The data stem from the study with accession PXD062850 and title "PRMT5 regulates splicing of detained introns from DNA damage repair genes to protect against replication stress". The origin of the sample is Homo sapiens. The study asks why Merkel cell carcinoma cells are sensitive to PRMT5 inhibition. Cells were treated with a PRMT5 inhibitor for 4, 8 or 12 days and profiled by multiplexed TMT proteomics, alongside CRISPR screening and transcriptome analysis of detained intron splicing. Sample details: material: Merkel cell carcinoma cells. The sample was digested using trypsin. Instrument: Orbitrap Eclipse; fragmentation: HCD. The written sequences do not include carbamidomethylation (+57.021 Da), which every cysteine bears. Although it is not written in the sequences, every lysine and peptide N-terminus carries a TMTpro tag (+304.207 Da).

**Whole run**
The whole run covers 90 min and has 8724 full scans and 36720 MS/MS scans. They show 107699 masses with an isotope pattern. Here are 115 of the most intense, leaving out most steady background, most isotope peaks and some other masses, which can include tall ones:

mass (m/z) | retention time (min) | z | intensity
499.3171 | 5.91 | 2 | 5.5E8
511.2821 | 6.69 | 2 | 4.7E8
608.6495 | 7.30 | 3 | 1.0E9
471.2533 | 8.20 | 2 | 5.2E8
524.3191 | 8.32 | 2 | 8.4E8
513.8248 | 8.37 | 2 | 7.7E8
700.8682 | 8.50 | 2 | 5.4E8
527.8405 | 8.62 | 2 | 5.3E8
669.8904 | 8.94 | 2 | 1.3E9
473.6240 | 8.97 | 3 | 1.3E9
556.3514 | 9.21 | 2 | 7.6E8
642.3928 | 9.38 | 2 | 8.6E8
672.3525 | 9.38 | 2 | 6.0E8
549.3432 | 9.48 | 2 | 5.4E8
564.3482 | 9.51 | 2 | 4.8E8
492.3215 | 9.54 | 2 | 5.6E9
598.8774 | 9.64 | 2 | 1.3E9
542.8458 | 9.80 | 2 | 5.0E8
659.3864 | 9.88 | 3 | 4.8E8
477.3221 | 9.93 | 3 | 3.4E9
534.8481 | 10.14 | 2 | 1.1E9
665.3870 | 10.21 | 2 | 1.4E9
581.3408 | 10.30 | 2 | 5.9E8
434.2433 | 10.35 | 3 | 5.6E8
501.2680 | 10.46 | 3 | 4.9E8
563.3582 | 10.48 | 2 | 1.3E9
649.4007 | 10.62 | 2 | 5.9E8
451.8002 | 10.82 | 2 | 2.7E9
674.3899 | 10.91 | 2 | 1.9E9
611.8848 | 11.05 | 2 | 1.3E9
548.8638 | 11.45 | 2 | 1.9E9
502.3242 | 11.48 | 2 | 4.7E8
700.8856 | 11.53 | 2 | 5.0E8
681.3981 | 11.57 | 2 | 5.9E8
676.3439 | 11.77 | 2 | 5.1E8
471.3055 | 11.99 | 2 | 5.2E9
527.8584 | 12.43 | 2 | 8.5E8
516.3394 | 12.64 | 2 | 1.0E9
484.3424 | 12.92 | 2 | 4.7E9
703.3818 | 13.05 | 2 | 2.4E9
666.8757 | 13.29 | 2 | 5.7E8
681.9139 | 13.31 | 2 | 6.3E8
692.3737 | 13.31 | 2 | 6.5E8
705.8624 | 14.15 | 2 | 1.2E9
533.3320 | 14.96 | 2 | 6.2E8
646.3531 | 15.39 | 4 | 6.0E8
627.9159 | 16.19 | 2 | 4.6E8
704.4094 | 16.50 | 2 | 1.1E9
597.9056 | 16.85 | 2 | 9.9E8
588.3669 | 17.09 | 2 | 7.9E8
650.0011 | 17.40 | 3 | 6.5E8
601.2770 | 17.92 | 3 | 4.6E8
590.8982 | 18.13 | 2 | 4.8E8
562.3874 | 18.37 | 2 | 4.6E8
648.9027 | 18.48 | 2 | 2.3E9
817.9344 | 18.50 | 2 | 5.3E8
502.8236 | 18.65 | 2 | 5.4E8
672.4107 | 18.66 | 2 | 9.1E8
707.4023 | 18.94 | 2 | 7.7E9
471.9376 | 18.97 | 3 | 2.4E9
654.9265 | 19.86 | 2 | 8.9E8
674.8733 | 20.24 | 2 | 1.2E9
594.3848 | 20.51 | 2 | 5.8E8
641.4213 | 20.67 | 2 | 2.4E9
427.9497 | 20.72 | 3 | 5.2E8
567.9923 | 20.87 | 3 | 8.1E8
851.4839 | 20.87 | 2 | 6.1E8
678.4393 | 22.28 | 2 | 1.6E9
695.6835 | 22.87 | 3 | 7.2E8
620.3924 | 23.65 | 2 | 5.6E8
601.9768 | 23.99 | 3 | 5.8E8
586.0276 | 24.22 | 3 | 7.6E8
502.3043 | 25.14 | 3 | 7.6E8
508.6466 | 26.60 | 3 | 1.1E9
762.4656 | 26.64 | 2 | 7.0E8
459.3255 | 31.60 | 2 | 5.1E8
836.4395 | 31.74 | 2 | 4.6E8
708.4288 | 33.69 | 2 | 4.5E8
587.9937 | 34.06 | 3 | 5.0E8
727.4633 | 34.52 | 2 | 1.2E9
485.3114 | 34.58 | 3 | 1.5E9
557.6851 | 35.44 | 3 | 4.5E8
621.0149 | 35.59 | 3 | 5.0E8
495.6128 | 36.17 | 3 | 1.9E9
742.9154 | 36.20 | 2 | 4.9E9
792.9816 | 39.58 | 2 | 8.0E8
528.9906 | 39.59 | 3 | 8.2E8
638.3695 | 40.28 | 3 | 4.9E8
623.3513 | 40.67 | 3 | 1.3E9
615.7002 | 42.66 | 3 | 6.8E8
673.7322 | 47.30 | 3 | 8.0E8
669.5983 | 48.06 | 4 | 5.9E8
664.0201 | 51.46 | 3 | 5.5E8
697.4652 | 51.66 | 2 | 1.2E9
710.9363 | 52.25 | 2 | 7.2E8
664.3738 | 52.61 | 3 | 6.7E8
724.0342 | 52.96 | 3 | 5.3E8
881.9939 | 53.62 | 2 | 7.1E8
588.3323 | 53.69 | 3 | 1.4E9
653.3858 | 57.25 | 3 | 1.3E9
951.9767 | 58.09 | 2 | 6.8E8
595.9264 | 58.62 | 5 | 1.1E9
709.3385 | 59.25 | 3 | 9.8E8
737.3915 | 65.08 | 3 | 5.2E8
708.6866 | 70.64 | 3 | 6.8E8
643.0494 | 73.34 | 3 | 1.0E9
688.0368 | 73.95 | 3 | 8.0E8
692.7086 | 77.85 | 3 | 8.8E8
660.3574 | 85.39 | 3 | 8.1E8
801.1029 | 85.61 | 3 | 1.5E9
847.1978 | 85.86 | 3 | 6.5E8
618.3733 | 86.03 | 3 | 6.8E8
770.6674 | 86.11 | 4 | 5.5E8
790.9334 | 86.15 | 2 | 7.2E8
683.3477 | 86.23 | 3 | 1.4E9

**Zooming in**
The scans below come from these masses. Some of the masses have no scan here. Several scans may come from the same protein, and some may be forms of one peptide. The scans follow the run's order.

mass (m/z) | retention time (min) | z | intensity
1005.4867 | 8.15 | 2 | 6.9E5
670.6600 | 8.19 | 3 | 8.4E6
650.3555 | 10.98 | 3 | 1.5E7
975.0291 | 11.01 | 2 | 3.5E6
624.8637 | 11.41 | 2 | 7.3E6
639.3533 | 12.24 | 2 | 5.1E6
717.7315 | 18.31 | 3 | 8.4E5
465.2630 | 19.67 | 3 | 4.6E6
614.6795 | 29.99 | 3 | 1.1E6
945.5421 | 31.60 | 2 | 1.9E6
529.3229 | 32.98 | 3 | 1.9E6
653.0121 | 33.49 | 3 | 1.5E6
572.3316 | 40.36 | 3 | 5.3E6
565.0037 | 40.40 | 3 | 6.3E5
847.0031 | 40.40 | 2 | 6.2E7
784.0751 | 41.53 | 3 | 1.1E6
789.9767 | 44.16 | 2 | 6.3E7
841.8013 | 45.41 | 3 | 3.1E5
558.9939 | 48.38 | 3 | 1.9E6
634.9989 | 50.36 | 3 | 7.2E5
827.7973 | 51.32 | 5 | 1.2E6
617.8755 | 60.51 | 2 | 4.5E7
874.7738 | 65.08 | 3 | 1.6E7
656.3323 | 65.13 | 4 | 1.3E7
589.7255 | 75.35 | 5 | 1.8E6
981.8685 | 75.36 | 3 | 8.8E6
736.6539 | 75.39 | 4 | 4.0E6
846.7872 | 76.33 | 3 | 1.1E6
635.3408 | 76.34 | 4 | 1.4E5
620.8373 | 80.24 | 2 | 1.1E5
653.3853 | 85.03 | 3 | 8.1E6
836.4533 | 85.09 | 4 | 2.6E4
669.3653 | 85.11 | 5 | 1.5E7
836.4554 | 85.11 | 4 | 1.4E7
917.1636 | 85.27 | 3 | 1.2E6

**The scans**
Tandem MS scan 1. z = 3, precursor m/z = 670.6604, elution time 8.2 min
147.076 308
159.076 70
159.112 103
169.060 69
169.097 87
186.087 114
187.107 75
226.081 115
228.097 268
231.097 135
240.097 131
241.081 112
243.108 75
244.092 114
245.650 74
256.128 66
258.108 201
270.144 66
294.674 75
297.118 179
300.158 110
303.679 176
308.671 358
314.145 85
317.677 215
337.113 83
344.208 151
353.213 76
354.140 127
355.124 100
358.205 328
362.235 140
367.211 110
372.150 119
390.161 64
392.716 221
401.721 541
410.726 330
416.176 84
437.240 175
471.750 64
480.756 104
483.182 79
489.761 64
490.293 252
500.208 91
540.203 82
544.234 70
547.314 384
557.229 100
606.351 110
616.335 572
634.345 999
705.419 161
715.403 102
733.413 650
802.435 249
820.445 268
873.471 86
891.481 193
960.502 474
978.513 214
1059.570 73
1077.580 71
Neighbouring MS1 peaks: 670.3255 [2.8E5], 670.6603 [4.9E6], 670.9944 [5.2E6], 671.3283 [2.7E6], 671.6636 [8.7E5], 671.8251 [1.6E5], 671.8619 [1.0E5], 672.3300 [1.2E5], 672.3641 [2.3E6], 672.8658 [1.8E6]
Proposed sequence: GQGSVSASVTEGQQNEQ
Conf.: secure, 99%
Runners-up: none
Source protein: Protein SEC13 homolog (SEC13, P55735)
Explained peaks: 147.076 = y1 | 159.076 = int. SA | 159.112 = int. SV-CO | 169.097 = int. SV-H2O | 186.087 = int. QG | 187.107 = int. SV | 226.081 = int. NE-H2O | 231.097 = int. TE | 243.108 = int. QN | 244.092 = int. NE | 258.108 = y2-H2O | 314.145 = int. GQQ | 362.235 = b1 | 372.150 = y3-H2O | 390.161 = y3 | 416.176 = int. TEGQ | 490.293 = b2 | 500.208 = y4-H2O | 547.314 = b3 | 606.351 = a4 | 616.335 = b4-H2O | 634.345 = b4 | 705.419 = a5 | 715.403 = b5-H2O | 733.413 = b5 | 802.435 = b6-H2O | 820.445 = b6 | 873.471 = b7-H2O | 891.481 = b7 | 960.502 = b8-H2O | 978.513 = b8 | 1059.570 = b9-H2O | 1077.580 = b9

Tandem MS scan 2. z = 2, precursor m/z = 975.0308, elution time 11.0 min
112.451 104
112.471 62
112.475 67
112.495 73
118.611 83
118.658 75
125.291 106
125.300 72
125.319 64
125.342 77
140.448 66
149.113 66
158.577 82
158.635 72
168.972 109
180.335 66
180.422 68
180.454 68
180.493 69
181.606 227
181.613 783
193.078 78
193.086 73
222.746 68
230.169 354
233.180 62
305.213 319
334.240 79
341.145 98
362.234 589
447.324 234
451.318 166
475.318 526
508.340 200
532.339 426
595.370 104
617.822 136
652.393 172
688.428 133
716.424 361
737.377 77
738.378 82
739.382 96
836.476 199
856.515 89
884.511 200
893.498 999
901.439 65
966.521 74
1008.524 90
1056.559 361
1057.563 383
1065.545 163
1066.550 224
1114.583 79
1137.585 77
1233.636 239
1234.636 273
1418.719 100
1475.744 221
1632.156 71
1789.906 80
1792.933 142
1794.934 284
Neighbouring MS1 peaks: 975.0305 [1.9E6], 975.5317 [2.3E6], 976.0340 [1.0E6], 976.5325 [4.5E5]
Proposed sequence: GLGPSPAGDGPSGSGK
Conf.: secure, 99%
Runners-up: none
Source protein: Bcl2-associated agonist of cell death (BAD, Q92934)
Explained peaks: 305.213 = whole tag | 334.240 = a1 | 341.145 = int. PAGD | 362.234 = b1 | 447.324 = a2 | 451.318 = y1 | 475.318 = b2 | 508.340 = y2 | 532.339 = b3 | 595.370 = y3 | 652.393 = y4 | 688.428 = a5 | 716.424 = b5 | 836.476 = y6 | 856.515 = a7 | 884.511 = b7 | 893.498 = y7 | 966.521 = precursor-NH3^2 | 1008.524 = y8 | 1056.559 = b9 | 1057.563 = b9+i | 1065.545 = y9 | 1233.636 = y11 | 1234.636 = y11+i

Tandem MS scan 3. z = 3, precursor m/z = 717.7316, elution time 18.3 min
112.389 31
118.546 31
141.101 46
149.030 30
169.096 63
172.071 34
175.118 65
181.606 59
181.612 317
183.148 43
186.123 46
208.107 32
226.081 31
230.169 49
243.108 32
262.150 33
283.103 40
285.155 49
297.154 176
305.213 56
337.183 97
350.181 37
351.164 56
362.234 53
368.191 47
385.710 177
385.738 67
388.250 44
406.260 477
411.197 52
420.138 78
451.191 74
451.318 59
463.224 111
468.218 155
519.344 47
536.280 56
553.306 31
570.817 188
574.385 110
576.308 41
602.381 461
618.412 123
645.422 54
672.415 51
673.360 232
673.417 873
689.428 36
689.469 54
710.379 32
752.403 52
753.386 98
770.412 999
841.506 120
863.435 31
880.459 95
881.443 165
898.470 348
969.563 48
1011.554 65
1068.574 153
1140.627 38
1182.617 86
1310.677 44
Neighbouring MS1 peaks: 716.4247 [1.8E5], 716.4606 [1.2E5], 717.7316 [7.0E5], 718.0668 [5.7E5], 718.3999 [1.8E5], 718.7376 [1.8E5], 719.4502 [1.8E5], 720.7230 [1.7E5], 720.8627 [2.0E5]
Proposed sequence: TPVAPAQNGIQPPISNSR
Conf.: secure, 99%
Runners-up: none
Source protein: Tubulin--tyrosine ligase (TTL, Q8NG68)
Explained peaks: 141.101 = int. AP-CO | 169.096 = int. AP | 172.071 = int. NG | 175.118 = y1 | 243.108 = int. QN | 262.150 = y2 | 285.155 = int. NGI | 297.154 = int. PAQ | 305.213 = whole tag | 337.183 = y6^2 | 368.191 = int. APAQ | 385.710 = y7^2 | 406.260 = b1 | 411.197 = int. PAQN | 463.224 = y4 | 468.218 = int. PAQNG | 574.385 = a3 | 576.308 = y5 | 602.381 = b3 | 645.422 = a4 | 673.360 = y6 | 673.417 = b4 | 752.403 = y7-H2O | 753.386 = y7-NH3 | 770.412 = y7 | 841.506 = b6 | 880.459 = y8-H2O | 881.443 = y8-NH3 | 898.470 = y8 | 969.563 = b7 | 1011.554 = y9 | 1068.574 = y10 | 1140.627 = b9 | 1182.617 = y11 | 1310.677 = y12

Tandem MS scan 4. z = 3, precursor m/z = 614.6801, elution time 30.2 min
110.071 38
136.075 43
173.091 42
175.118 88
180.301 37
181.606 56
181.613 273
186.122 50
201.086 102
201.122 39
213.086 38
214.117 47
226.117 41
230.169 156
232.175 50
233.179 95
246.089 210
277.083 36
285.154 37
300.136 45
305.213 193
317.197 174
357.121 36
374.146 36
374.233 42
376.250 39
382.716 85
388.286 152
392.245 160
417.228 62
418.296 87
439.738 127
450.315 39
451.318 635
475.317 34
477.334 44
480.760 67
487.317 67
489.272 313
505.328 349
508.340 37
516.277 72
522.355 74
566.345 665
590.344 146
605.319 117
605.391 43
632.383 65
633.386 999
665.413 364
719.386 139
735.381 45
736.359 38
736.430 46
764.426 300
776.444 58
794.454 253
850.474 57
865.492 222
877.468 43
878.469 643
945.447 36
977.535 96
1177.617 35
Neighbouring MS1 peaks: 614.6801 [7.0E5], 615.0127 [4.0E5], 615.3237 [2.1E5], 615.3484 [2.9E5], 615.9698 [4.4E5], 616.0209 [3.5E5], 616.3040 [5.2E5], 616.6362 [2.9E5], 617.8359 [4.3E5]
Proposed sequence: SIQMNVAEVDK
Conf.: secure, 99%
Runners-up: none
Source protein: Small ribosomal subunit protein eS21 (RPS21, P63220)
Explained peaks: 173.091 = int. AE-CO | 186.122 = int. NV-CO | 201.086 = int. AE | 214.117 = int. NV | 246.089 = int. MN | 285.154 = int. NVA | 305.213 = whole tag | 374.146 = int. QMN | 392.245 = b1 | 451.318 = y1 | 477.334 = a2 | 487.317 = b2-H2O | 505.328 = b2 | 566.345 = y2 | 605.319 = y8^2 | 605.391 = a3 | 633.386 = b3 | 665.413 = y3 | 736.430 = a4 | 764.426 = b4 | 776.444 = y4-H2O | 794.454 = y4 | 850.474 = a5 | 865.492 = y5 | 878.469 = b5 | 977.535 = b6 | 1177.617 = b8

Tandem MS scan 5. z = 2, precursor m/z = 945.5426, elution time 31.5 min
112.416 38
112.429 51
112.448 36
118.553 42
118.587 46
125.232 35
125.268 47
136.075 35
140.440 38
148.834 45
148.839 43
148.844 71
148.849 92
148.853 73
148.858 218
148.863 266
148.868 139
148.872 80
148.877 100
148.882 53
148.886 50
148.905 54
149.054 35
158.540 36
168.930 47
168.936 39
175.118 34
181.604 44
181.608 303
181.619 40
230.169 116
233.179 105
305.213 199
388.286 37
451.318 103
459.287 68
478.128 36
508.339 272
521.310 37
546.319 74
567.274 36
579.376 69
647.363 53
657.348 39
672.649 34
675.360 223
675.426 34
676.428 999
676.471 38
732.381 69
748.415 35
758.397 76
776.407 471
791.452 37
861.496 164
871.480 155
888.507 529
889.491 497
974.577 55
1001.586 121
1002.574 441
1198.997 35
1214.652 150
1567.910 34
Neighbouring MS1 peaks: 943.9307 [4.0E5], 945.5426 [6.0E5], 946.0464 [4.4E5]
Proposed sequence: PGSETIIPDPAGK
Conf.: secure, 99%
Runners-up: none
Source protein: Peroxiredoxin-4 (PRDX4, Q13162)
Explained peaks: 305.213 = whole tag | 451.318 = y1 | 459.287 = b2 | 508.339 = y2 | 546.319 = b3 | 579.376 = y3 | 647.363 = a4 | 657.348 = b4-H2O | 675.360 = b4 | 676.428 = y4 | 748.415 = a5 | 758.397 = b5-H2O | 776.407 = b5 | 791.452 = y5 | 861.496 = a6 | 871.480 = b6-H2O | 888.507 = y6 | 889.491 = b6 | 974.577 = a7 | 1001.586 = y7 | 1002.574 = b7 | 1214.652 = b9

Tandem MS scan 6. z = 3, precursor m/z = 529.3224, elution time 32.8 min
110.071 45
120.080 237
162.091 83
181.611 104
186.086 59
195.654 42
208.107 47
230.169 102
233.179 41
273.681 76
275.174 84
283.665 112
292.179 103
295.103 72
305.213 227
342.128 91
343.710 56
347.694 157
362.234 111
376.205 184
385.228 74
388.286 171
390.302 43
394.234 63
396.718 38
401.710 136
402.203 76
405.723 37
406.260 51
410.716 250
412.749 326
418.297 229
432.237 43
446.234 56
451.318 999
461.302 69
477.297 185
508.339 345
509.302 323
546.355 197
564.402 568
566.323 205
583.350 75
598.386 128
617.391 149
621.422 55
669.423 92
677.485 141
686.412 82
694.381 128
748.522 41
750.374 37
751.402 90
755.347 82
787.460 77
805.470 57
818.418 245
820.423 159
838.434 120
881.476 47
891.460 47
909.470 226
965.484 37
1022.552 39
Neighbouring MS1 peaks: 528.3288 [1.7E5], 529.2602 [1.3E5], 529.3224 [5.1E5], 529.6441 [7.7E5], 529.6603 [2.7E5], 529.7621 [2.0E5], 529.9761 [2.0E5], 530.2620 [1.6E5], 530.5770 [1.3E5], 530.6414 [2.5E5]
Proposed sequence: GFGQGSALLK
Conf.: secure, 99%
Runners-up: none
Source protein: Zinc finger protein 358 (ZNF358, Q9NW07)
Explained peaks: 120.080 = immonium F | 305.213 = whole tag | 362.234 = b1 | 451.318 = y1 | 509.302 = b2 | 564.402 = y2 | 566.323 = b3 | 677.485 = y3 | 694.381 = b4 | 748.522 = y4 | 751.402 = b5 | 820.423 = b6-H2O | 838.434 = b6 | 881.476 = a7 | 891.460 = b7-H2O | 909.470 = b7 | 1022.552 = b8

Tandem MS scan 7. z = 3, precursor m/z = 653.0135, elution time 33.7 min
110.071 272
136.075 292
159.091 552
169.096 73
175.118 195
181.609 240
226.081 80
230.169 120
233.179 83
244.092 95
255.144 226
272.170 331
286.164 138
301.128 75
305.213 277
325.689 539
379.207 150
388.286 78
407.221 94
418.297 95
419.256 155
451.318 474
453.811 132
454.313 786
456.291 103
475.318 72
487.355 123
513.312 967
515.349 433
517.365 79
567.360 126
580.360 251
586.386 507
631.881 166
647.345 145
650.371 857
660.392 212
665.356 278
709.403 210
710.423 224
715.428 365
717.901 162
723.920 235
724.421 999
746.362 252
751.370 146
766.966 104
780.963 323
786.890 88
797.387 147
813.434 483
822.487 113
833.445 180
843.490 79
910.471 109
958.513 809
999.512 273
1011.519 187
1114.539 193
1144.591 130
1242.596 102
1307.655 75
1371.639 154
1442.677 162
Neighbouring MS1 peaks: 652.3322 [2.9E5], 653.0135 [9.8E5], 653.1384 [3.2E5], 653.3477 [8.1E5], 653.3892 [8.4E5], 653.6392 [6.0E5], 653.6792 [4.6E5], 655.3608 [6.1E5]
Proposed sequence: PLAEQDWYHGAIPR
Conf.: secure, 99%
Runners-up: none
Source protein: Tyrosine-protein kinase Fer (FER, P16591)
Explained peaks: 110.071 = immonium H | 136.075 = immonium Y | 159.091 = immonium W | 175.118 = y1 | 244.092 = int. QD | 255.144 = y2-NH3 | 272.170 = y2 | 301.128 = int. YH | 305.213 = whole tag | 325.689 = y6^2 | 379.207 = int. HGAI | 407.221 = y7^2 | 456.291 = y4 | 487.355 = a2 | 513.312 = y5 | 515.349 = b2 | 586.386 = b3 | 650.371 = y6 | 715.428 = b4 | 751.370 = b10^2 | 786.890 = b11^2 | 813.434 = y7 | 843.490 = b5 | 958.513 = b6 | 999.512 = y8 | 1114.539 = y9 | 1144.591 = b7 | 1242.596 = y10 | 1307.655 = b8 | 1371.639 = y11 | 1442.677 = y12

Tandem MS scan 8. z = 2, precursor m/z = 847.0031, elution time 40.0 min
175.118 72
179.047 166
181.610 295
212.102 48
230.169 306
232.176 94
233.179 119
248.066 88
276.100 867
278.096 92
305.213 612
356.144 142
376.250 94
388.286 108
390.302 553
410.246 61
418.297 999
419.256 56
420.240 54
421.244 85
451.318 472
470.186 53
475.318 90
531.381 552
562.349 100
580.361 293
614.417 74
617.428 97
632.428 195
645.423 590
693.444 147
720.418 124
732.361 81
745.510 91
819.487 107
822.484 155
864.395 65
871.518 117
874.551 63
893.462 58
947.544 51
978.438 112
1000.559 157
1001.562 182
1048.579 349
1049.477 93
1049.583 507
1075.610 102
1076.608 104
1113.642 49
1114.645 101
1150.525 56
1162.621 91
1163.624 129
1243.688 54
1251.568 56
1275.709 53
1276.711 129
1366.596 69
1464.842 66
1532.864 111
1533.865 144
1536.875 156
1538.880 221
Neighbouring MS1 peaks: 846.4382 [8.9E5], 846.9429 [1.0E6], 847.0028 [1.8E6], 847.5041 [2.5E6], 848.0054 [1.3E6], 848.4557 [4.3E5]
Proposed sequence: ILNPEEIEK
Conf.: secure, 99%
Runners-up: none
Source protein: Proteasome subunit alpha type-7 (PSMA7, O14818)
Explained peaks: 212.102 = int. NP | 305.213 = whole tag | 356.144 = int. PEE | 390.302 = a1 | 418.297 = b1 | 451.318 = y1 | 470.186 = int. NPEE | 531.381 = b2 | 562.349 = y2-H2O | 580.361 = y2 | 617.428 = a3 | 645.423 = b3 | 693.444 = y3 | 822.484 = y4 | 871.518 = b5 | 1000.559 = b6 | 1001.562 = b6+i | 1048.579 = y6 | 1113.642 = b7 | 1162.621 = y7 | 1163.624 = y7+i | 1275.709 = y8

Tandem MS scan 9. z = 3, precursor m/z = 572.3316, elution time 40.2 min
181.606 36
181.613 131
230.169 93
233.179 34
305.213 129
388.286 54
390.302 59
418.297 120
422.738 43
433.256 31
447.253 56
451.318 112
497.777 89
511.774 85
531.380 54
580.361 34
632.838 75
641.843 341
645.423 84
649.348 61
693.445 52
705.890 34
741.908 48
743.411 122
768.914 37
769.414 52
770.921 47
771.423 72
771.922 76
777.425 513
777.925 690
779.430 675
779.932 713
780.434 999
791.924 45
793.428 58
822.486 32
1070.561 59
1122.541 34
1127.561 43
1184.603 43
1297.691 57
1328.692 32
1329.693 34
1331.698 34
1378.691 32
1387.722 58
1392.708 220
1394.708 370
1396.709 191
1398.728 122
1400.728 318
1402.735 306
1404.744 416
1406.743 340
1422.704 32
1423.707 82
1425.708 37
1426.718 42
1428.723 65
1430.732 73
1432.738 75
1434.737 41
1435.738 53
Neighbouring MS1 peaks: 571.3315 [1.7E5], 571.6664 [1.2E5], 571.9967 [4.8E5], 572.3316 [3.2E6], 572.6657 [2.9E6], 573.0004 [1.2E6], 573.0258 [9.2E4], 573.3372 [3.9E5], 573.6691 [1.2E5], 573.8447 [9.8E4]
Proposed sequence: ILNPEEIEK with a sodium ion in place of a proton (+21.982 Da) (unlocalised)
Conf.: uncertain, 40%
Runners-up: none
Source protein: Proteasome subunit alpha type-7 (PSMA7, O14818), if the peptide is right
Explained peaks: 305.213 = whole tag | 390.302 = a1 | 418.297 = b1 | 422.738 = y4^2 | 451.318 = y1 | 531.380 = b2 | 580.361 = y2 | 645.423 = b3 | 649.348 = y8^2 | 693.445 = y3 | 1070.561 = y6 | 1184.603 = y7 | 1297.691 = y8

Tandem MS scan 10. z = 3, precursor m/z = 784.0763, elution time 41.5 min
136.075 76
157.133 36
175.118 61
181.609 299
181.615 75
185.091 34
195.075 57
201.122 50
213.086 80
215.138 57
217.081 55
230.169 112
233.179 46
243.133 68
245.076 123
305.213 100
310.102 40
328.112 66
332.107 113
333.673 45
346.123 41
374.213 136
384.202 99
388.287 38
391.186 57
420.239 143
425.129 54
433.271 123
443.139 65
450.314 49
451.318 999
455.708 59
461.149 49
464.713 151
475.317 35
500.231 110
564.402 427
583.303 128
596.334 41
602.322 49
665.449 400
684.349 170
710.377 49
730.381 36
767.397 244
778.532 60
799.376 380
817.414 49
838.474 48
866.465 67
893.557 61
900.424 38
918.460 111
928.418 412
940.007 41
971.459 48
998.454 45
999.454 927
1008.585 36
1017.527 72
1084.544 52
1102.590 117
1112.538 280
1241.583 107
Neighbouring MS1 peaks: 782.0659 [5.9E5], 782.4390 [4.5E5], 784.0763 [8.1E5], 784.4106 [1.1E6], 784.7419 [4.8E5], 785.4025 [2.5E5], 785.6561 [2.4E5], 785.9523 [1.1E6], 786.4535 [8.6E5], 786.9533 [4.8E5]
Proposed sequence: N(deam)YTDEAIETDDLTIK
Conf.: secure, 99%
Runners-up: none
Source protein: Proteasome subunit alpha type-7 (PSMA7, O14818)
Explained peaks: 136.075 = immonium Y | 215.138 = int. LT | 217.081 = int. TD | 243.133 = int. IE | 245.076 = int. DE | 305.213 = whole tag | 328.112 = int. TDE-H2O | 332.107 = int. TDD | 346.123 = int. TDE | 420.239 = b1 | 451.318 = y1 | 461.149 = int. ETDD | 564.402 = y2 | 583.303 = b2 | 665.449 = y3 | 684.349 = b3 | 778.532 = y4 | 799.376 = b4 | 893.557 = y5 | 900.424 = a5 | 928.418 = b5 | 971.459 = a6 | 999.454 = b6 | 1008.585 = y6 | 1084.544 = a7 | 1112.538 = b7 | 1241.583 = b8

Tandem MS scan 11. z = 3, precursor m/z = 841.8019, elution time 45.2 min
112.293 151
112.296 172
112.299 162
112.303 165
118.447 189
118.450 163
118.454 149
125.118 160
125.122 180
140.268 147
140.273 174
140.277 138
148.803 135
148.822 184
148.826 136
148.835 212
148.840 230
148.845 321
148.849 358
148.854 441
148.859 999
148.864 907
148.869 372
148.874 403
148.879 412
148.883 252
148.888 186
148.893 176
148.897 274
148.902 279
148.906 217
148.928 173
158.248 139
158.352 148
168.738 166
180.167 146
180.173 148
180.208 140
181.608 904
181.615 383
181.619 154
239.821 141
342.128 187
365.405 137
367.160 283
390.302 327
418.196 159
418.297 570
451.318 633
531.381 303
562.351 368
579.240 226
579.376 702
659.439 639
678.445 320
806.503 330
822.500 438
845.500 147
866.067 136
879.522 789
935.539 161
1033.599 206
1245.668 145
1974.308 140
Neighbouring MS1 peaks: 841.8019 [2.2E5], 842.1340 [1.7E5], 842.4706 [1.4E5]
Proposed sequence: IIQYGPGPDETLEQVQK
Conf.: secure, 99%
Runners-up: none
Source protein: Actin remodeling regulator NHS (NHS, Q6T4R5)
Explained peaks: 342.128 = int. PDE | 367.160 = int. PGPD | 390.302 = a1 | 418.297 = b1 | 451.318 = y1 | 531.381 = b2 | 562.351 = y2-NH3 | 579.376 = y2 | 659.439 = b3 | 678.445 = y3 | 806.503 = y4 | 822.500 = b4 | 879.522 = b5 | 935.539 = y5 | 1033.599 = b7 | 1245.668 = b9

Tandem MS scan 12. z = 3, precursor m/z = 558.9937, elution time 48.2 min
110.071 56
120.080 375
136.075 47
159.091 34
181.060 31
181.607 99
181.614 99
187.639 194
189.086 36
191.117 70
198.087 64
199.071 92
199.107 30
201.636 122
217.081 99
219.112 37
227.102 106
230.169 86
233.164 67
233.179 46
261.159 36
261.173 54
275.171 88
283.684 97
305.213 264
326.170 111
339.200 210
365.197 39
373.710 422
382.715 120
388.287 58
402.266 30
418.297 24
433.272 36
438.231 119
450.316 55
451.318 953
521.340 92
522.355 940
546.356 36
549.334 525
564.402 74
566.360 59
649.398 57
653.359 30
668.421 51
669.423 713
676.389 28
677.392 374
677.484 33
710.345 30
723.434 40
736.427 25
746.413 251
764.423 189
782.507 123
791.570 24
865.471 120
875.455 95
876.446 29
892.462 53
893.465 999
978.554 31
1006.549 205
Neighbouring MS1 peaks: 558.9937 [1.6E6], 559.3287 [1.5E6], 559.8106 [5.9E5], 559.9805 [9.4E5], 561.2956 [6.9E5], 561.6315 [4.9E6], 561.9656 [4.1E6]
Proposed sequence: PFQSEIFAK
Conf.: uncertain, 50%
Runners-up: PFQSELFAK (uncertain, 50%)
The sequence fits with Ile and with Leu.
Source protein: Mitogen-activated protein kinase 13 (MAPK13, O15264) (or a close relative)
Explained peaks for the first candidate: 120.080 = immonium F | 189.086 = int. SE-CO | 191.117 = int. FA-CO | 199.071 = int. SE-H2O | 217.081 = int. SE | 219.112 = int. FA | 233.164 = int. IF-CO | 261.159 = int. IF | 305.213 = whole tag | 402.266 = b1 | 451.318 = y1 | 521.340 = a2 | 522.355 = y2 | 549.334 = b2 | 649.398 = a3 | 669.423 = y3 | 677.392 = b3 | 736.427 = a4 | 746.413 = b4-H2O | 764.423 = b4 | 782.507 = y4 | 865.471 = a5 | 875.455 = b5-H2O | 876.446 = b5-NH3 | 893.465 = b5 | 978.554 = a6 | 1006.549 = b6

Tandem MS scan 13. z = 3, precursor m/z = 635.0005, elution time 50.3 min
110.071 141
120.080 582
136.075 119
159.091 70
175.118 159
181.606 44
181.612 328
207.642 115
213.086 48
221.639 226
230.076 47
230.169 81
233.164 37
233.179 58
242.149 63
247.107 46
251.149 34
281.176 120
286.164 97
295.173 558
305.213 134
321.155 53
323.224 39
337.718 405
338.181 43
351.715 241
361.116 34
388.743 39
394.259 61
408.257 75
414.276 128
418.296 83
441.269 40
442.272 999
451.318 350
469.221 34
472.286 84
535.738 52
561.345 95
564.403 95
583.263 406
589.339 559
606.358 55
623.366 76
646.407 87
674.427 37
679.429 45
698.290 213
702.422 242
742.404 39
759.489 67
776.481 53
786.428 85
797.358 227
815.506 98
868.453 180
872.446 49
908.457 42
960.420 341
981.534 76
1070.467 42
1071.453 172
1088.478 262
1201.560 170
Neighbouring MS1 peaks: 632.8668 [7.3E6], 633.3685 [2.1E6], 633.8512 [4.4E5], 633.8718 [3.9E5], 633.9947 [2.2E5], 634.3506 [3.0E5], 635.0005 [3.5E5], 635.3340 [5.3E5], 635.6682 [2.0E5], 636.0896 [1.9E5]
Proposed sequence: HFIIQYVDNMYR
Conf.: secure, 99%
Runners-up: none
Source protein: Tyrosine-protein kinase Fer (FER, P16591)
Explained peaks: 110.071 = immonium H | 120.080 = immonium F | 136.075 = immonium Y | 175.118 = y1 | 221.639 = b1^2 | 230.076 = int. DN | 242.149 = int. IQ | 295.173 = b2^2 | 305.213 = whole tag | 321.155 = y2-NH3 | 338.181 = y2 | 351.715 = b3^2 | 361.116 = int. DNM | 408.257 = b4^2 | 414.276 = a1 | 442.272 = b1 | 469.221 = y3 | 472.286 = b5^2 | 535.738 = y8-H2O^2 | 561.345 = a2 | 583.263 = y4 | 589.339 = b2 | 674.427 = a3 | 698.290 = y5 | 702.422 = b3 | 797.358 = y6 | 815.506 = b4 | 960.420 = y7 | 1070.467 = y8-H2O | 1071.453 = y8-NH3 | 1088.478 = y8 | 1201.560 = y9

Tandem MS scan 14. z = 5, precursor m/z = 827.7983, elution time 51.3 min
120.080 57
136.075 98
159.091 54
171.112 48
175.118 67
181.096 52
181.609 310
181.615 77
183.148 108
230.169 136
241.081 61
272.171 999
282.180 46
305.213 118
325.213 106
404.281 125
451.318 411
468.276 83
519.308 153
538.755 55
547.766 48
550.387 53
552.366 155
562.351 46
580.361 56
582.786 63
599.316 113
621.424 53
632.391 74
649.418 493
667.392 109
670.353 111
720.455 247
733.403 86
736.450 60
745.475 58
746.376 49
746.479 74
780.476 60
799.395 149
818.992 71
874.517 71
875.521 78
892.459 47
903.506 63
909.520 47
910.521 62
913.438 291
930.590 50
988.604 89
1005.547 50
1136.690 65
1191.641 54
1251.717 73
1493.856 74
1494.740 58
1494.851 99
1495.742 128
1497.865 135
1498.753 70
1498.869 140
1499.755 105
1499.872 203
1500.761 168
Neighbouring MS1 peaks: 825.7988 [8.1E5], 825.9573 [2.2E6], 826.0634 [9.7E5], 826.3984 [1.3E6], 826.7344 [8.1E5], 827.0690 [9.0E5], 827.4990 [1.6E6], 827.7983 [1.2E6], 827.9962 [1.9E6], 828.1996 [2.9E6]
Proposed sequence: YMAENPTAGVVQEEEEDNLEYDSDGNPIAPTK at M+1
Conf.: probable, 85%
Runners-up: none
Source protein: ATP-dependent RNA helicase DDX42 (DDX42, Q86XP3)
Explained peaks: 136.075 = immonium Y | 282.180 = int. PIA | 305.213 = whole tag | 325.213 = y3^2 | 451.318 = y1 | 468.276 = b1 | 552.366 = y2 | 599.316 = b2 | 632.391 = y3-NH3 | 649.418 = y3 | 670.353 = b3 | 720.455 = y4 | 799.395 = b4 | 913.438 = b5 | 930.590 = y6

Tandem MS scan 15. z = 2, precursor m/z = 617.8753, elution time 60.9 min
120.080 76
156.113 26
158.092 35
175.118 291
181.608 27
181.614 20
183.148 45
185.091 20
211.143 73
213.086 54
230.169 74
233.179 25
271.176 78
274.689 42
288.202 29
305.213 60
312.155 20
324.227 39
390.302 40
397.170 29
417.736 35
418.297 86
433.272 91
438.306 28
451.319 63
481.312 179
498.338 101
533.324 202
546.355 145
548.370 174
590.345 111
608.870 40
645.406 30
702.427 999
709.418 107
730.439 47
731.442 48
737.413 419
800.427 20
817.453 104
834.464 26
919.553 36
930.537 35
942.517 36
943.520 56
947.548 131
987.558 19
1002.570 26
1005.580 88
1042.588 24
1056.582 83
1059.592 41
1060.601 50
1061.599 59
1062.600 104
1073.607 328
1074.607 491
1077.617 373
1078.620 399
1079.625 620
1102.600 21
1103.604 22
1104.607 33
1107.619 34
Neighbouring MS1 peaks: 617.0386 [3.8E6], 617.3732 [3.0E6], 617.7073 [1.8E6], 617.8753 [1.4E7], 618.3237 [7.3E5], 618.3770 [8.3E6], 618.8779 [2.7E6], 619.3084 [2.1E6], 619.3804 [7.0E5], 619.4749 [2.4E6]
Proposed sequence: LDGFPLLR
Conf.: secure, 99%
Runners-up: none
Source protein: U2 small nuclear ribonucleoprotein A' (SNRPA1, P09661)
Explained peaks: 120.080 = immonium F | 158.092 = y1-NH3 | 175.118 = y1 | 183.148 = int. PL-CO | 211.143 = int. PL | 271.176 = y2-NH3 | 288.202 = y2 | 305.213 = whole tag | 324.227 = int. PLL | 390.302 = a1 | 418.297 = b1 | 481.312 = y4-NH3 | 498.338 = y4 | 533.324 = b2 | 590.345 = b3 | 608.870 = precursor-H2O^2 | 645.406 = y5 | 702.427 = y6 | 709.418 = a4 | 737.413 = b4 | 800.427 = y7-NH3 | 817.453 = y7 | 834.464 = b5 | 919.553 = a6 | 947.548 = b6

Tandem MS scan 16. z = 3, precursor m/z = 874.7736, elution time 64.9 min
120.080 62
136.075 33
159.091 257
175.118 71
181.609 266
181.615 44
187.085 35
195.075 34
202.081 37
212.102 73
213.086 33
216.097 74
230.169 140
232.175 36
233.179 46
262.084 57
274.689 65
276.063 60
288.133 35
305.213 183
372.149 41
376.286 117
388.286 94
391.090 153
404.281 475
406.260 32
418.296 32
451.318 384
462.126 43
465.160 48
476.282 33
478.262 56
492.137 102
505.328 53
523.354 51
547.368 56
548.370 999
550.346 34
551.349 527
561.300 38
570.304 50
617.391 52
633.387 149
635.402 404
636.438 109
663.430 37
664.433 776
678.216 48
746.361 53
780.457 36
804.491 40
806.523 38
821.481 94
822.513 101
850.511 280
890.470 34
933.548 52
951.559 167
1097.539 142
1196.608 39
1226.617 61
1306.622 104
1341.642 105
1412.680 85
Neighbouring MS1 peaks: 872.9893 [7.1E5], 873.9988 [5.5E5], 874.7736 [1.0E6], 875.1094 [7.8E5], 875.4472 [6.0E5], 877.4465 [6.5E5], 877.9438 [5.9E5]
Proposed sequence: VFIWTCDDASSNTWSPK
Conf.: secure, 99%
Runners-up: none
Source protein: Protein SEC13 homolog (SEC13, P55735)
Explained peaks: 120.080 = immonium F | 159.091 = immonium W | 202.081 = int. SN | 216.097 = int. NT | 262.084 = int. TC | 274.689 = y2^2 | 276.063 = int. CD | 288.133 = int. WT | 305.213 = whole tag | 376.286 = a1 | 391.090 = int. CDD | 404.281 = b1 | 451.318 = y1 | 462.126 = int. CDDA | 492.137 = int. TCDD | 523.354 = a2 | 548.370 = y2 | 551.349 = b2 | 617.391 = y3-H2O | 635.402 = y3 | 636.438 = a3 | 664.433 = b3 | 821.481 = y4 | 822.513 = a4 | 850.511 = b4 | 933.548 = b5-H2O | 951.559 = b5 | 1226.617 = b7 | 1341.642 = b8 | 1412.680 = b9

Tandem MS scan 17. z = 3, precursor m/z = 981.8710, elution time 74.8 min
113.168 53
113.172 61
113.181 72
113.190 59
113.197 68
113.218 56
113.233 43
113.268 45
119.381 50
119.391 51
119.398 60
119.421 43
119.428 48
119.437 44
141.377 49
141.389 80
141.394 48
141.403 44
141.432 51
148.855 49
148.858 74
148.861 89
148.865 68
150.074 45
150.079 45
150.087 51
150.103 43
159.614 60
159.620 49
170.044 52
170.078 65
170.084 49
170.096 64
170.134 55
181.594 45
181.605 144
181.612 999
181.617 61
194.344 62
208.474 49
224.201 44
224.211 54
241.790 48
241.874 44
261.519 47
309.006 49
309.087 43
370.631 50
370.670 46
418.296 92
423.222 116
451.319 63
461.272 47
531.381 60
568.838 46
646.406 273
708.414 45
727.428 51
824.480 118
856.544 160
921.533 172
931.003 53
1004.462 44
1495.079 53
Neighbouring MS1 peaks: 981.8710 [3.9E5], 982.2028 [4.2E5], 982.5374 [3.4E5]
Proposed sequence: IIDPLPPIDHSEIDYPPFEK
Conf.: probable, 90%
Runners-up: none
Source protein: ATP-dependent RNA helicase DDX42 (DDX42, Q86XP3)
Explained peaks: 418.296 = b1 | 423.222 = int. DPLP | 451.319 = y1 | 461.272 = y5^2 | 531.381 = b2 | 646.406 = b3 | 708.414 = b10^2 | 727.428 = y3 | 824.480 = y4 | 856.544 = b5 | 921.533 = y5

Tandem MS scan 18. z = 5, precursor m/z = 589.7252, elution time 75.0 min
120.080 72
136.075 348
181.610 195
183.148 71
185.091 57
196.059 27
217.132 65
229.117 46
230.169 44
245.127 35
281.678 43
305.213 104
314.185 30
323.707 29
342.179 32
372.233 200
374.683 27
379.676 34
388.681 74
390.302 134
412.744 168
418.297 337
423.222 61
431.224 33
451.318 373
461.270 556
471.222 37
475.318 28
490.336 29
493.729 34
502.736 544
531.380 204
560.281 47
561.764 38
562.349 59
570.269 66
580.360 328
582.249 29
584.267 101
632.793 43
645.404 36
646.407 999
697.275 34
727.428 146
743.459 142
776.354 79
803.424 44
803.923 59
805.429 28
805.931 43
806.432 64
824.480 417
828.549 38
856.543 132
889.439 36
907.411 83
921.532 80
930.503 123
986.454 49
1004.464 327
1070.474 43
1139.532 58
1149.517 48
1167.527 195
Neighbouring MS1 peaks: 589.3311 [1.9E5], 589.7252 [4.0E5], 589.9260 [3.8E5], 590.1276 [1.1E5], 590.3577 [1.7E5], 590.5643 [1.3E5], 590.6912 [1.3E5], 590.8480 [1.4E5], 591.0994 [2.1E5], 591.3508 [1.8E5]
Proposed sequence: IIDPLPPIDHSEIDYPPFEK at M+1
Conf.: secure, 99%
Runners-up: none
Source protein: ATP-dependent RNA helicase DDX42 (DDX42, Q86XP3)
Explained peaks: 120.080 = immonium F | 136.075 = immonium Y | 217.132 = int. PF-CO | 229.117 = int. ID | 245.127 = int. PF | 281.678 = y2-H2O^2 | 305.213 = whole tag | 342.179 = int. PPF | 390.302 = a1 | 412.744 = y4^2 | 418.297 = b1 | 423.222 = int. DPLP | 451.318 = y1 | 461.270 = y5^2 | 471.222 = int. PPFE | 531.380 = b2 | 560.281 = int. PPIDH | 562.349 = y2-H2O | 580.360 = y2 | 646.407 = b3 | 727.428 = y3 | 743.459 = b4 | 824.480 = y4 | 828.549 = a5 | 856.543 = b5 | 921.532 = y5 | 930.503 = b14^2

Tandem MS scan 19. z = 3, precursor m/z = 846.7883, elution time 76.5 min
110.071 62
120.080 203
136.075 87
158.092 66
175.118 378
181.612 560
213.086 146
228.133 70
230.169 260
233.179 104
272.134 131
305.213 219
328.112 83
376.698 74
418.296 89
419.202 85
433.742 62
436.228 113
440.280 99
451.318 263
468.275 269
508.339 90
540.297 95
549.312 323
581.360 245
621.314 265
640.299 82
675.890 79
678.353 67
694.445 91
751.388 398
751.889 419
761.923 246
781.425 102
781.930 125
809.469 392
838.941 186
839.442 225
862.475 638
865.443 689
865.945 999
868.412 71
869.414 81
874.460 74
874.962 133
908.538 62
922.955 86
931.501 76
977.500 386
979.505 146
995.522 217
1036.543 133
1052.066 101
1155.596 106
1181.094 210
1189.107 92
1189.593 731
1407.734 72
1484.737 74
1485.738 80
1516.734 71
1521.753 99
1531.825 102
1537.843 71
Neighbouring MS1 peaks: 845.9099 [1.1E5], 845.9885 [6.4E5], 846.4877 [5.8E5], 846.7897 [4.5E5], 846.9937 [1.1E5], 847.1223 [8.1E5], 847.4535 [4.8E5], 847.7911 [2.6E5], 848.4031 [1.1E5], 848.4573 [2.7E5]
Proposed sequence: YLIDVEGVRPDDAIELFNR
Conf.: secure, 99%
Runners-up: none
Source protein: RNA/RNP complex-1-interacting phosphatase (DUSP11, O75319)
Explained peaks: 120.080 = immonium F | 136.075 = immonium Y | 158.092 = y1-NH3 | 175.118 = y1 | 213.086 = int. PD | 272.134 = y2-NH3 | 305.213 = whole tag | 328.112 = int. PDD | 419.202 = y3-NH3 | 436.228 = y3 | 440.280 = a1 | 468.275 = b1 | 549.312 = y4 | 581.360 = b2 | 678.353 = y5 | 694.445 = b3 | 751.388 = y13^2 | 751.889 = y13^2+i | 781.425 = b11^2 | 781.930 = b11^2+i | 809.469 = b4 | 838.941 = b12^2 | 839.442 = b12^2+i | 862.475 = y7 | 865.443 = y15^2 | 865.945 = b13-NH3^2 | 874.460 = b13^2 | 874.962 = b13^2+i | 908.538 = b5 | 922.955 = y16^2 | 977.500 = y8 | 979.505 = y17^2 | 995.522 = b15^2 | 1052.066 = b16^2 | 1484.737 = y13-NH3 | 1485.738 = y13-NH3+i

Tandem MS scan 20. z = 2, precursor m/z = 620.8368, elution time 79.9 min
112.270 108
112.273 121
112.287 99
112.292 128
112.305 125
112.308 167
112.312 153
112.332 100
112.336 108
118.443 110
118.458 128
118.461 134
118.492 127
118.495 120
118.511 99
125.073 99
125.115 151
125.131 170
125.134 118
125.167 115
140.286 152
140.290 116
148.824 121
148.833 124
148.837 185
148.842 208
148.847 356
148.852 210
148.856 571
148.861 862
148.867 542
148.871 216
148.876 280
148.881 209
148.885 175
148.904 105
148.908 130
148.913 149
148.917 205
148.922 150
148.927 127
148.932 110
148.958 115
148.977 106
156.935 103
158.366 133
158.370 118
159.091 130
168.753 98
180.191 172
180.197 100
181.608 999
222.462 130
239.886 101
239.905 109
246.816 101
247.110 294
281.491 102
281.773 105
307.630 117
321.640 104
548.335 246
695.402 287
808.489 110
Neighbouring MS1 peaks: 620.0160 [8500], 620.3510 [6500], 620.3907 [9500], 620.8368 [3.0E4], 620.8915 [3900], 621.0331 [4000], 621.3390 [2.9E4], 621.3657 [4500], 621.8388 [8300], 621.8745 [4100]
Proposed sequence: TAAFIWPM
Conf.: uncertain, 40%
Runners-up: none
Source protein: ATP-dependent RNA helicase DDX42 (DDX42, Q86XP3), if the peptide is right
Explained peaks: 159.091 = immonium W | 247.110 = y2 | 548.335 = b3 | 695.402 = b4 | 808.489 = b5

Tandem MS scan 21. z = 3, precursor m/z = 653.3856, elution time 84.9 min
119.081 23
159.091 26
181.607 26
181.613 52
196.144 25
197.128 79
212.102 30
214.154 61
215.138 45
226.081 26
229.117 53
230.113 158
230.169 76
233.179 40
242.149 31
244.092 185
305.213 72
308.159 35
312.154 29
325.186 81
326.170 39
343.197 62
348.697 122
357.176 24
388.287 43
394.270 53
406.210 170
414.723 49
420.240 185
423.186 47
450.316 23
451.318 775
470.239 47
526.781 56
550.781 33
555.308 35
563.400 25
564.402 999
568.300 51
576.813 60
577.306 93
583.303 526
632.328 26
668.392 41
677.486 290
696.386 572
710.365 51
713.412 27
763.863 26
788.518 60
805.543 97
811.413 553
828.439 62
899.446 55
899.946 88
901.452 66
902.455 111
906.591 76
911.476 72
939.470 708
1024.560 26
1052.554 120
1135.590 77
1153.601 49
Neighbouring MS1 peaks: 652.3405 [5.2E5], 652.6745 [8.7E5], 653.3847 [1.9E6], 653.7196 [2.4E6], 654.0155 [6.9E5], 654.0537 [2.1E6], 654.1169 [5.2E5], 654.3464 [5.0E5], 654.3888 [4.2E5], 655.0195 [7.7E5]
Proposed sequence: DYLDQLTQILK
Conf.: secure, 99%
Runners-up: none
Source protein: Mitogen-activated protein kinase 13 (MAPK13, O15264)
Explained peaks: 197.128 = int. LT-H2O | 212.102 = int. TQ-H2O | 214.154 = int. QL-CO | 215.138 = int. LT | 229.117 = int. LD | 230.113 = int. TQ | 242.149 = int. QL | 244.092 = int. DQ | 305.213 = whole tag | 325.186 = int. QLT-H2O | 343.197 = int. QLT | 357.176 = int. LDQ | 420.240 = b1 | 451.318 = y1 | 555.308 = a2 | 564.402 = y2 | 583.303 = b2 | 668.392 = a3 | 677.486 = y3 | 696.386 = b3 | 788.518 = y4-NH3 | 805.543 = y4 | 811.413 = b4 | 906.591 = y5 | 911.476 = a5 | 939.470 = b5 | 1024.560 = a6 | 1052.554 = b6 | 1135.590 = b7-H2O | 1153.601 = b7

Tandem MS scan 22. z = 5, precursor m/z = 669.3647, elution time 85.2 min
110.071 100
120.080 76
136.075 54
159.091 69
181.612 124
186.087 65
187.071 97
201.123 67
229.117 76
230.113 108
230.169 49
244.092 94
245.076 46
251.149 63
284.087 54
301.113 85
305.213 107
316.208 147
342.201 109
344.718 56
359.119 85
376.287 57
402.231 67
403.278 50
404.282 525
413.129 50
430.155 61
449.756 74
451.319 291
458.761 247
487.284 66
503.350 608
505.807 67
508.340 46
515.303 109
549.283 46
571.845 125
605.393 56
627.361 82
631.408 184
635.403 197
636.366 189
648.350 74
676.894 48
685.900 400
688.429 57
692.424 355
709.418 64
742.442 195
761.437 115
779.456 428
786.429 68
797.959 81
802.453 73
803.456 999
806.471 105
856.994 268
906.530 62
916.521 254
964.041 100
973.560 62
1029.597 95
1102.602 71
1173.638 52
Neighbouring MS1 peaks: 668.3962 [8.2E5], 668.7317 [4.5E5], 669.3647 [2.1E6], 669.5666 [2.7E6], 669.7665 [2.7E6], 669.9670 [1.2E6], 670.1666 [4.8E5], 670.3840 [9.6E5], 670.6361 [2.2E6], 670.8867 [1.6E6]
Proposed sequence: VVQGDIGEANEDVTQIVEILHSGPSK
Conf.: secure, 99%
Runners-up: none
Source protein: ATP-dependent RNA helicase DDX42 (DDX42, Q86XP3)
Explained peaks: 110.071 = immonium H | 186.087 = int. QG | 187.071 = int. GE | 201.123 = int. VT | 229.117 = int. DI | 230.113 = int. TQ | 244.092 = int. NE | 245.076 = int. ED | 251.149 = int. LH | 301.113 = int. QGD | 305.213 = whole tag | 342.201 = int. IVE | 359.119 = int. NED | 376.287 = a1 | 404.282 = b1 | 430.155 = int. ANED | 449.756 = y6-H2O^2 | 451.319 = y1 | 458.761 = y6^2 | 503.350 = b2 | 515.303 = y7^2 | 571.845 = y8^2 | 627.361 = y9-H2O^2 | 631.408 = b3 | 635.403 = y3 | 636.366 = y9^2 | 676.894 = y10-H2O^2 | 685.900 = y10^2 | 688.429 = b4 | 692.424 = y4 | 742.442 = y11^2 | 779.456 = y5 | 786.429 = b5-NH3 | 797.959 = y12-NH3^2 | 803.456 = b5 | 806.471 = y12^2 | 856.994 = y13^2 | 906.530 = y14^2 | 916.521 = y6 | 964.041 = y15^2 | 973.560 = b7 | 1029.597 = y7 | 1102.602 = b8 | 1173.638 = b9

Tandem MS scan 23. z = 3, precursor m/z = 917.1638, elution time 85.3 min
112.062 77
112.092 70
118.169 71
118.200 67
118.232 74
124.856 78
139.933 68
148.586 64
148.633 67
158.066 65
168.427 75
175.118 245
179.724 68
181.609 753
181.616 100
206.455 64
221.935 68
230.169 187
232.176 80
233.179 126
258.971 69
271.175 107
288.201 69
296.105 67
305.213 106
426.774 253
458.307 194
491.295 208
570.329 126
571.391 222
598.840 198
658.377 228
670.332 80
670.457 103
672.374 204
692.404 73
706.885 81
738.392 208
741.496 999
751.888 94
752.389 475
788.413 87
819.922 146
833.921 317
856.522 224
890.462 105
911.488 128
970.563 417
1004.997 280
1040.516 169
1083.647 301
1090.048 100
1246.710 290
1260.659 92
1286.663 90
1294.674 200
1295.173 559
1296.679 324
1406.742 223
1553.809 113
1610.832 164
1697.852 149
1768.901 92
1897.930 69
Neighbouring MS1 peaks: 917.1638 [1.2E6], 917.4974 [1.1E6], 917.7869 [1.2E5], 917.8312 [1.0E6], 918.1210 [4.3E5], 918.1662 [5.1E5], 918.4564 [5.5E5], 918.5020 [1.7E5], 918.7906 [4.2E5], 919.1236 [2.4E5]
Proposed sequence: KDEASGFCYLNDAVLGILR
Conf.: secure, 99%
Runners-up: none
Source protein: Histone deacetylase 8 (HDAC8, Q9BY41)
Explained peaks: 175.118 = y1 | 271.175 = y2-NH3 | 288.201 = y2 | 305.213 = whole tag | 426.774 = b2^2 | 458.307 = y4 | 491.295 = b3^2 | 570.329 = b5^2 | 571.391 = y5 | 598.840 = b6^2 | 670.457 = y6 | 672.374 = b7^2 | 741.496 = y7 | 752.389 = b8^2 | 833.921 = b9^2 | 856.522 = y8 | 890.462 = b10^2 | 911.488 = precursor-NH3^3 | 970.563 = y9 | 1004.997 = b12^2 | 1040.516 = b13^2 | 1083.647 = y10 | 1090.048 = b14^2 | 1246.710 = y11 | 1406.742 = y12 | 1553.809 = y13 | 1610.832 = y14 | 1697.852 = y15 | 1768.901 = y16 | 1897.930 = y17

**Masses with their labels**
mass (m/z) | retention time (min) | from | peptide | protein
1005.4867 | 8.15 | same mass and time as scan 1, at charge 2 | GQGSVSASVTEGQQNEQ | SEC13
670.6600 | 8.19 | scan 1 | GQGSVSASVTEGQQNEQ | SEC13
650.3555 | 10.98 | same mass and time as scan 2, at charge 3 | GLGPSPAGDGPSGSGK | BAD
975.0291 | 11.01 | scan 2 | GLGPSPAGDGPSGSGK | BAD
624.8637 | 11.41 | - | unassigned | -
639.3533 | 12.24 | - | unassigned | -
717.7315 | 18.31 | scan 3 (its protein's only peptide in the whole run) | TPVAPAQNGIQPPISNSR | TTL (rests on one peptide)
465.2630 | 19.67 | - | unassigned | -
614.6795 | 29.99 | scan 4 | SIQMNVAEVDK | RPS21
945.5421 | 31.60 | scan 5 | PGSETIIPDPAGK | PRDX4
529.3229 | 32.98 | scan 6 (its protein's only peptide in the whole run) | GFGQGSALLK | ZNF358 (rests on one peptide)
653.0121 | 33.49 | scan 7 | PLAEQDWYHGAIPR | FER
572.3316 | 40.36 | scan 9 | ILNPEEIEK with a sodium ion in place of a proton (+21.982 Da); the site is not settled (only a guess) | PSMA7, if the peptide is right
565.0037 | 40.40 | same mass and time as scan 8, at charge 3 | ILNPEEIEK | PSMA7
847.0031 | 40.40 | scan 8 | ILNPEEIEK | PSMA7
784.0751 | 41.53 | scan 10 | N(deam)YTDEAIETDDLTIK | PSMA7
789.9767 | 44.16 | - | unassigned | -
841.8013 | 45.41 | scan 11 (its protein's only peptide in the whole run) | IIQYGPGPDETLEQVQK | NHS (rests on one peptide)
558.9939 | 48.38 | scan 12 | PFQSEIFAK (I or L uncertain) | MAPK13 (or a close relative)
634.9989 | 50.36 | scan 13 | HFIIQYVDNMYR | FER
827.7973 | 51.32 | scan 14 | YMAENPTAGVVQEEEEDNLEYDSDGNPIAPTK at M+1 | DDX42
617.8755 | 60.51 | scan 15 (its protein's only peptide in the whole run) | LDGFPLLR | SNRPA1 (rests on one peptide)
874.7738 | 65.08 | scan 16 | VFIWTCDDASSNTWSPK | SEC13
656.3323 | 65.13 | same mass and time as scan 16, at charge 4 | VFIWTCDDASSNTWSPK | SEC13
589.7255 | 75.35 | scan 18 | IIDPLPPIDHSEIDYPPFEK at M+1 | DDX42
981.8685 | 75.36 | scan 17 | IIDPLPPIDHSEIDYPPFEK | DDX42
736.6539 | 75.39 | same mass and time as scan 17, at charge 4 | IIDPLPPIDHSEIDYPPFEK | DDX42
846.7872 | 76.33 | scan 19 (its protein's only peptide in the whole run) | YLIDVEGVRPDDAIELFNR | DUSP11 (rests on one peptide)
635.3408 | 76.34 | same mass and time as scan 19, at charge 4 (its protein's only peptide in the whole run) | YLIDVEGVRPDDAIELFNR | DUSP11 (rests on one peptide)
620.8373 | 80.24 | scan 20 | TAAFIWPM (only a guess) | DDX42, if the peptide is right
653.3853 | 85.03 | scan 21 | DYLDQLTQILK | MAPK13
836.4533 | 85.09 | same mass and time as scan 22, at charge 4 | VVQGDIGEANEDVTQIVEILHSGPSK | DDX42
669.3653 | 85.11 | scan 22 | VVQGDIGEANEDVTQIVEILHSGPSK | DDX42
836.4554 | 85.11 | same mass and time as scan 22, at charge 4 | VVQGDIGEANEDVTQIVEILHSGPSK | DDX42
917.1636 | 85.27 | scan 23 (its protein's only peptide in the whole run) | KDEASGFCYLNDAVLGILR | HDAC8 (rests on one peptide)

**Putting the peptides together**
- Scans 1 and 16: 2 peptides of Protein SEC13 homolog (SEC13, P55735). These scans cover residues 240-256 and 306-322 of its 322 residues.
- Scans 7 and 13: 2 peptides of Tyrosine-protein kinase Fer (FER, P16591). These scans cover residues 454-467 and 504-515 of its 822 residues.
- Scans 8 and 10: 2 peptides of Proteasome subunit alpha type-7 (PSMA7, O14818). These scans cover residues 175-189 and 219-227 of its 248 residues. Scan 9 may belong here too.
- Scans 12 and 21: 2 peptides of Mitogen-activated protein kinase 13 (MAPK13, O15264). These scans cover residues 59-67 and 227-237 of its 365 residues. 1 of the peptides could also come from a close relative.
- Scans 14, 17, 18 and 22: 3 peptides of ATP-dependent RNA helicase DDX42 (DDX42, Q86XP3). These scans cover residues 163-194, 196-215 and 459-484 of its 938 residues. Scan 20 may belong here too.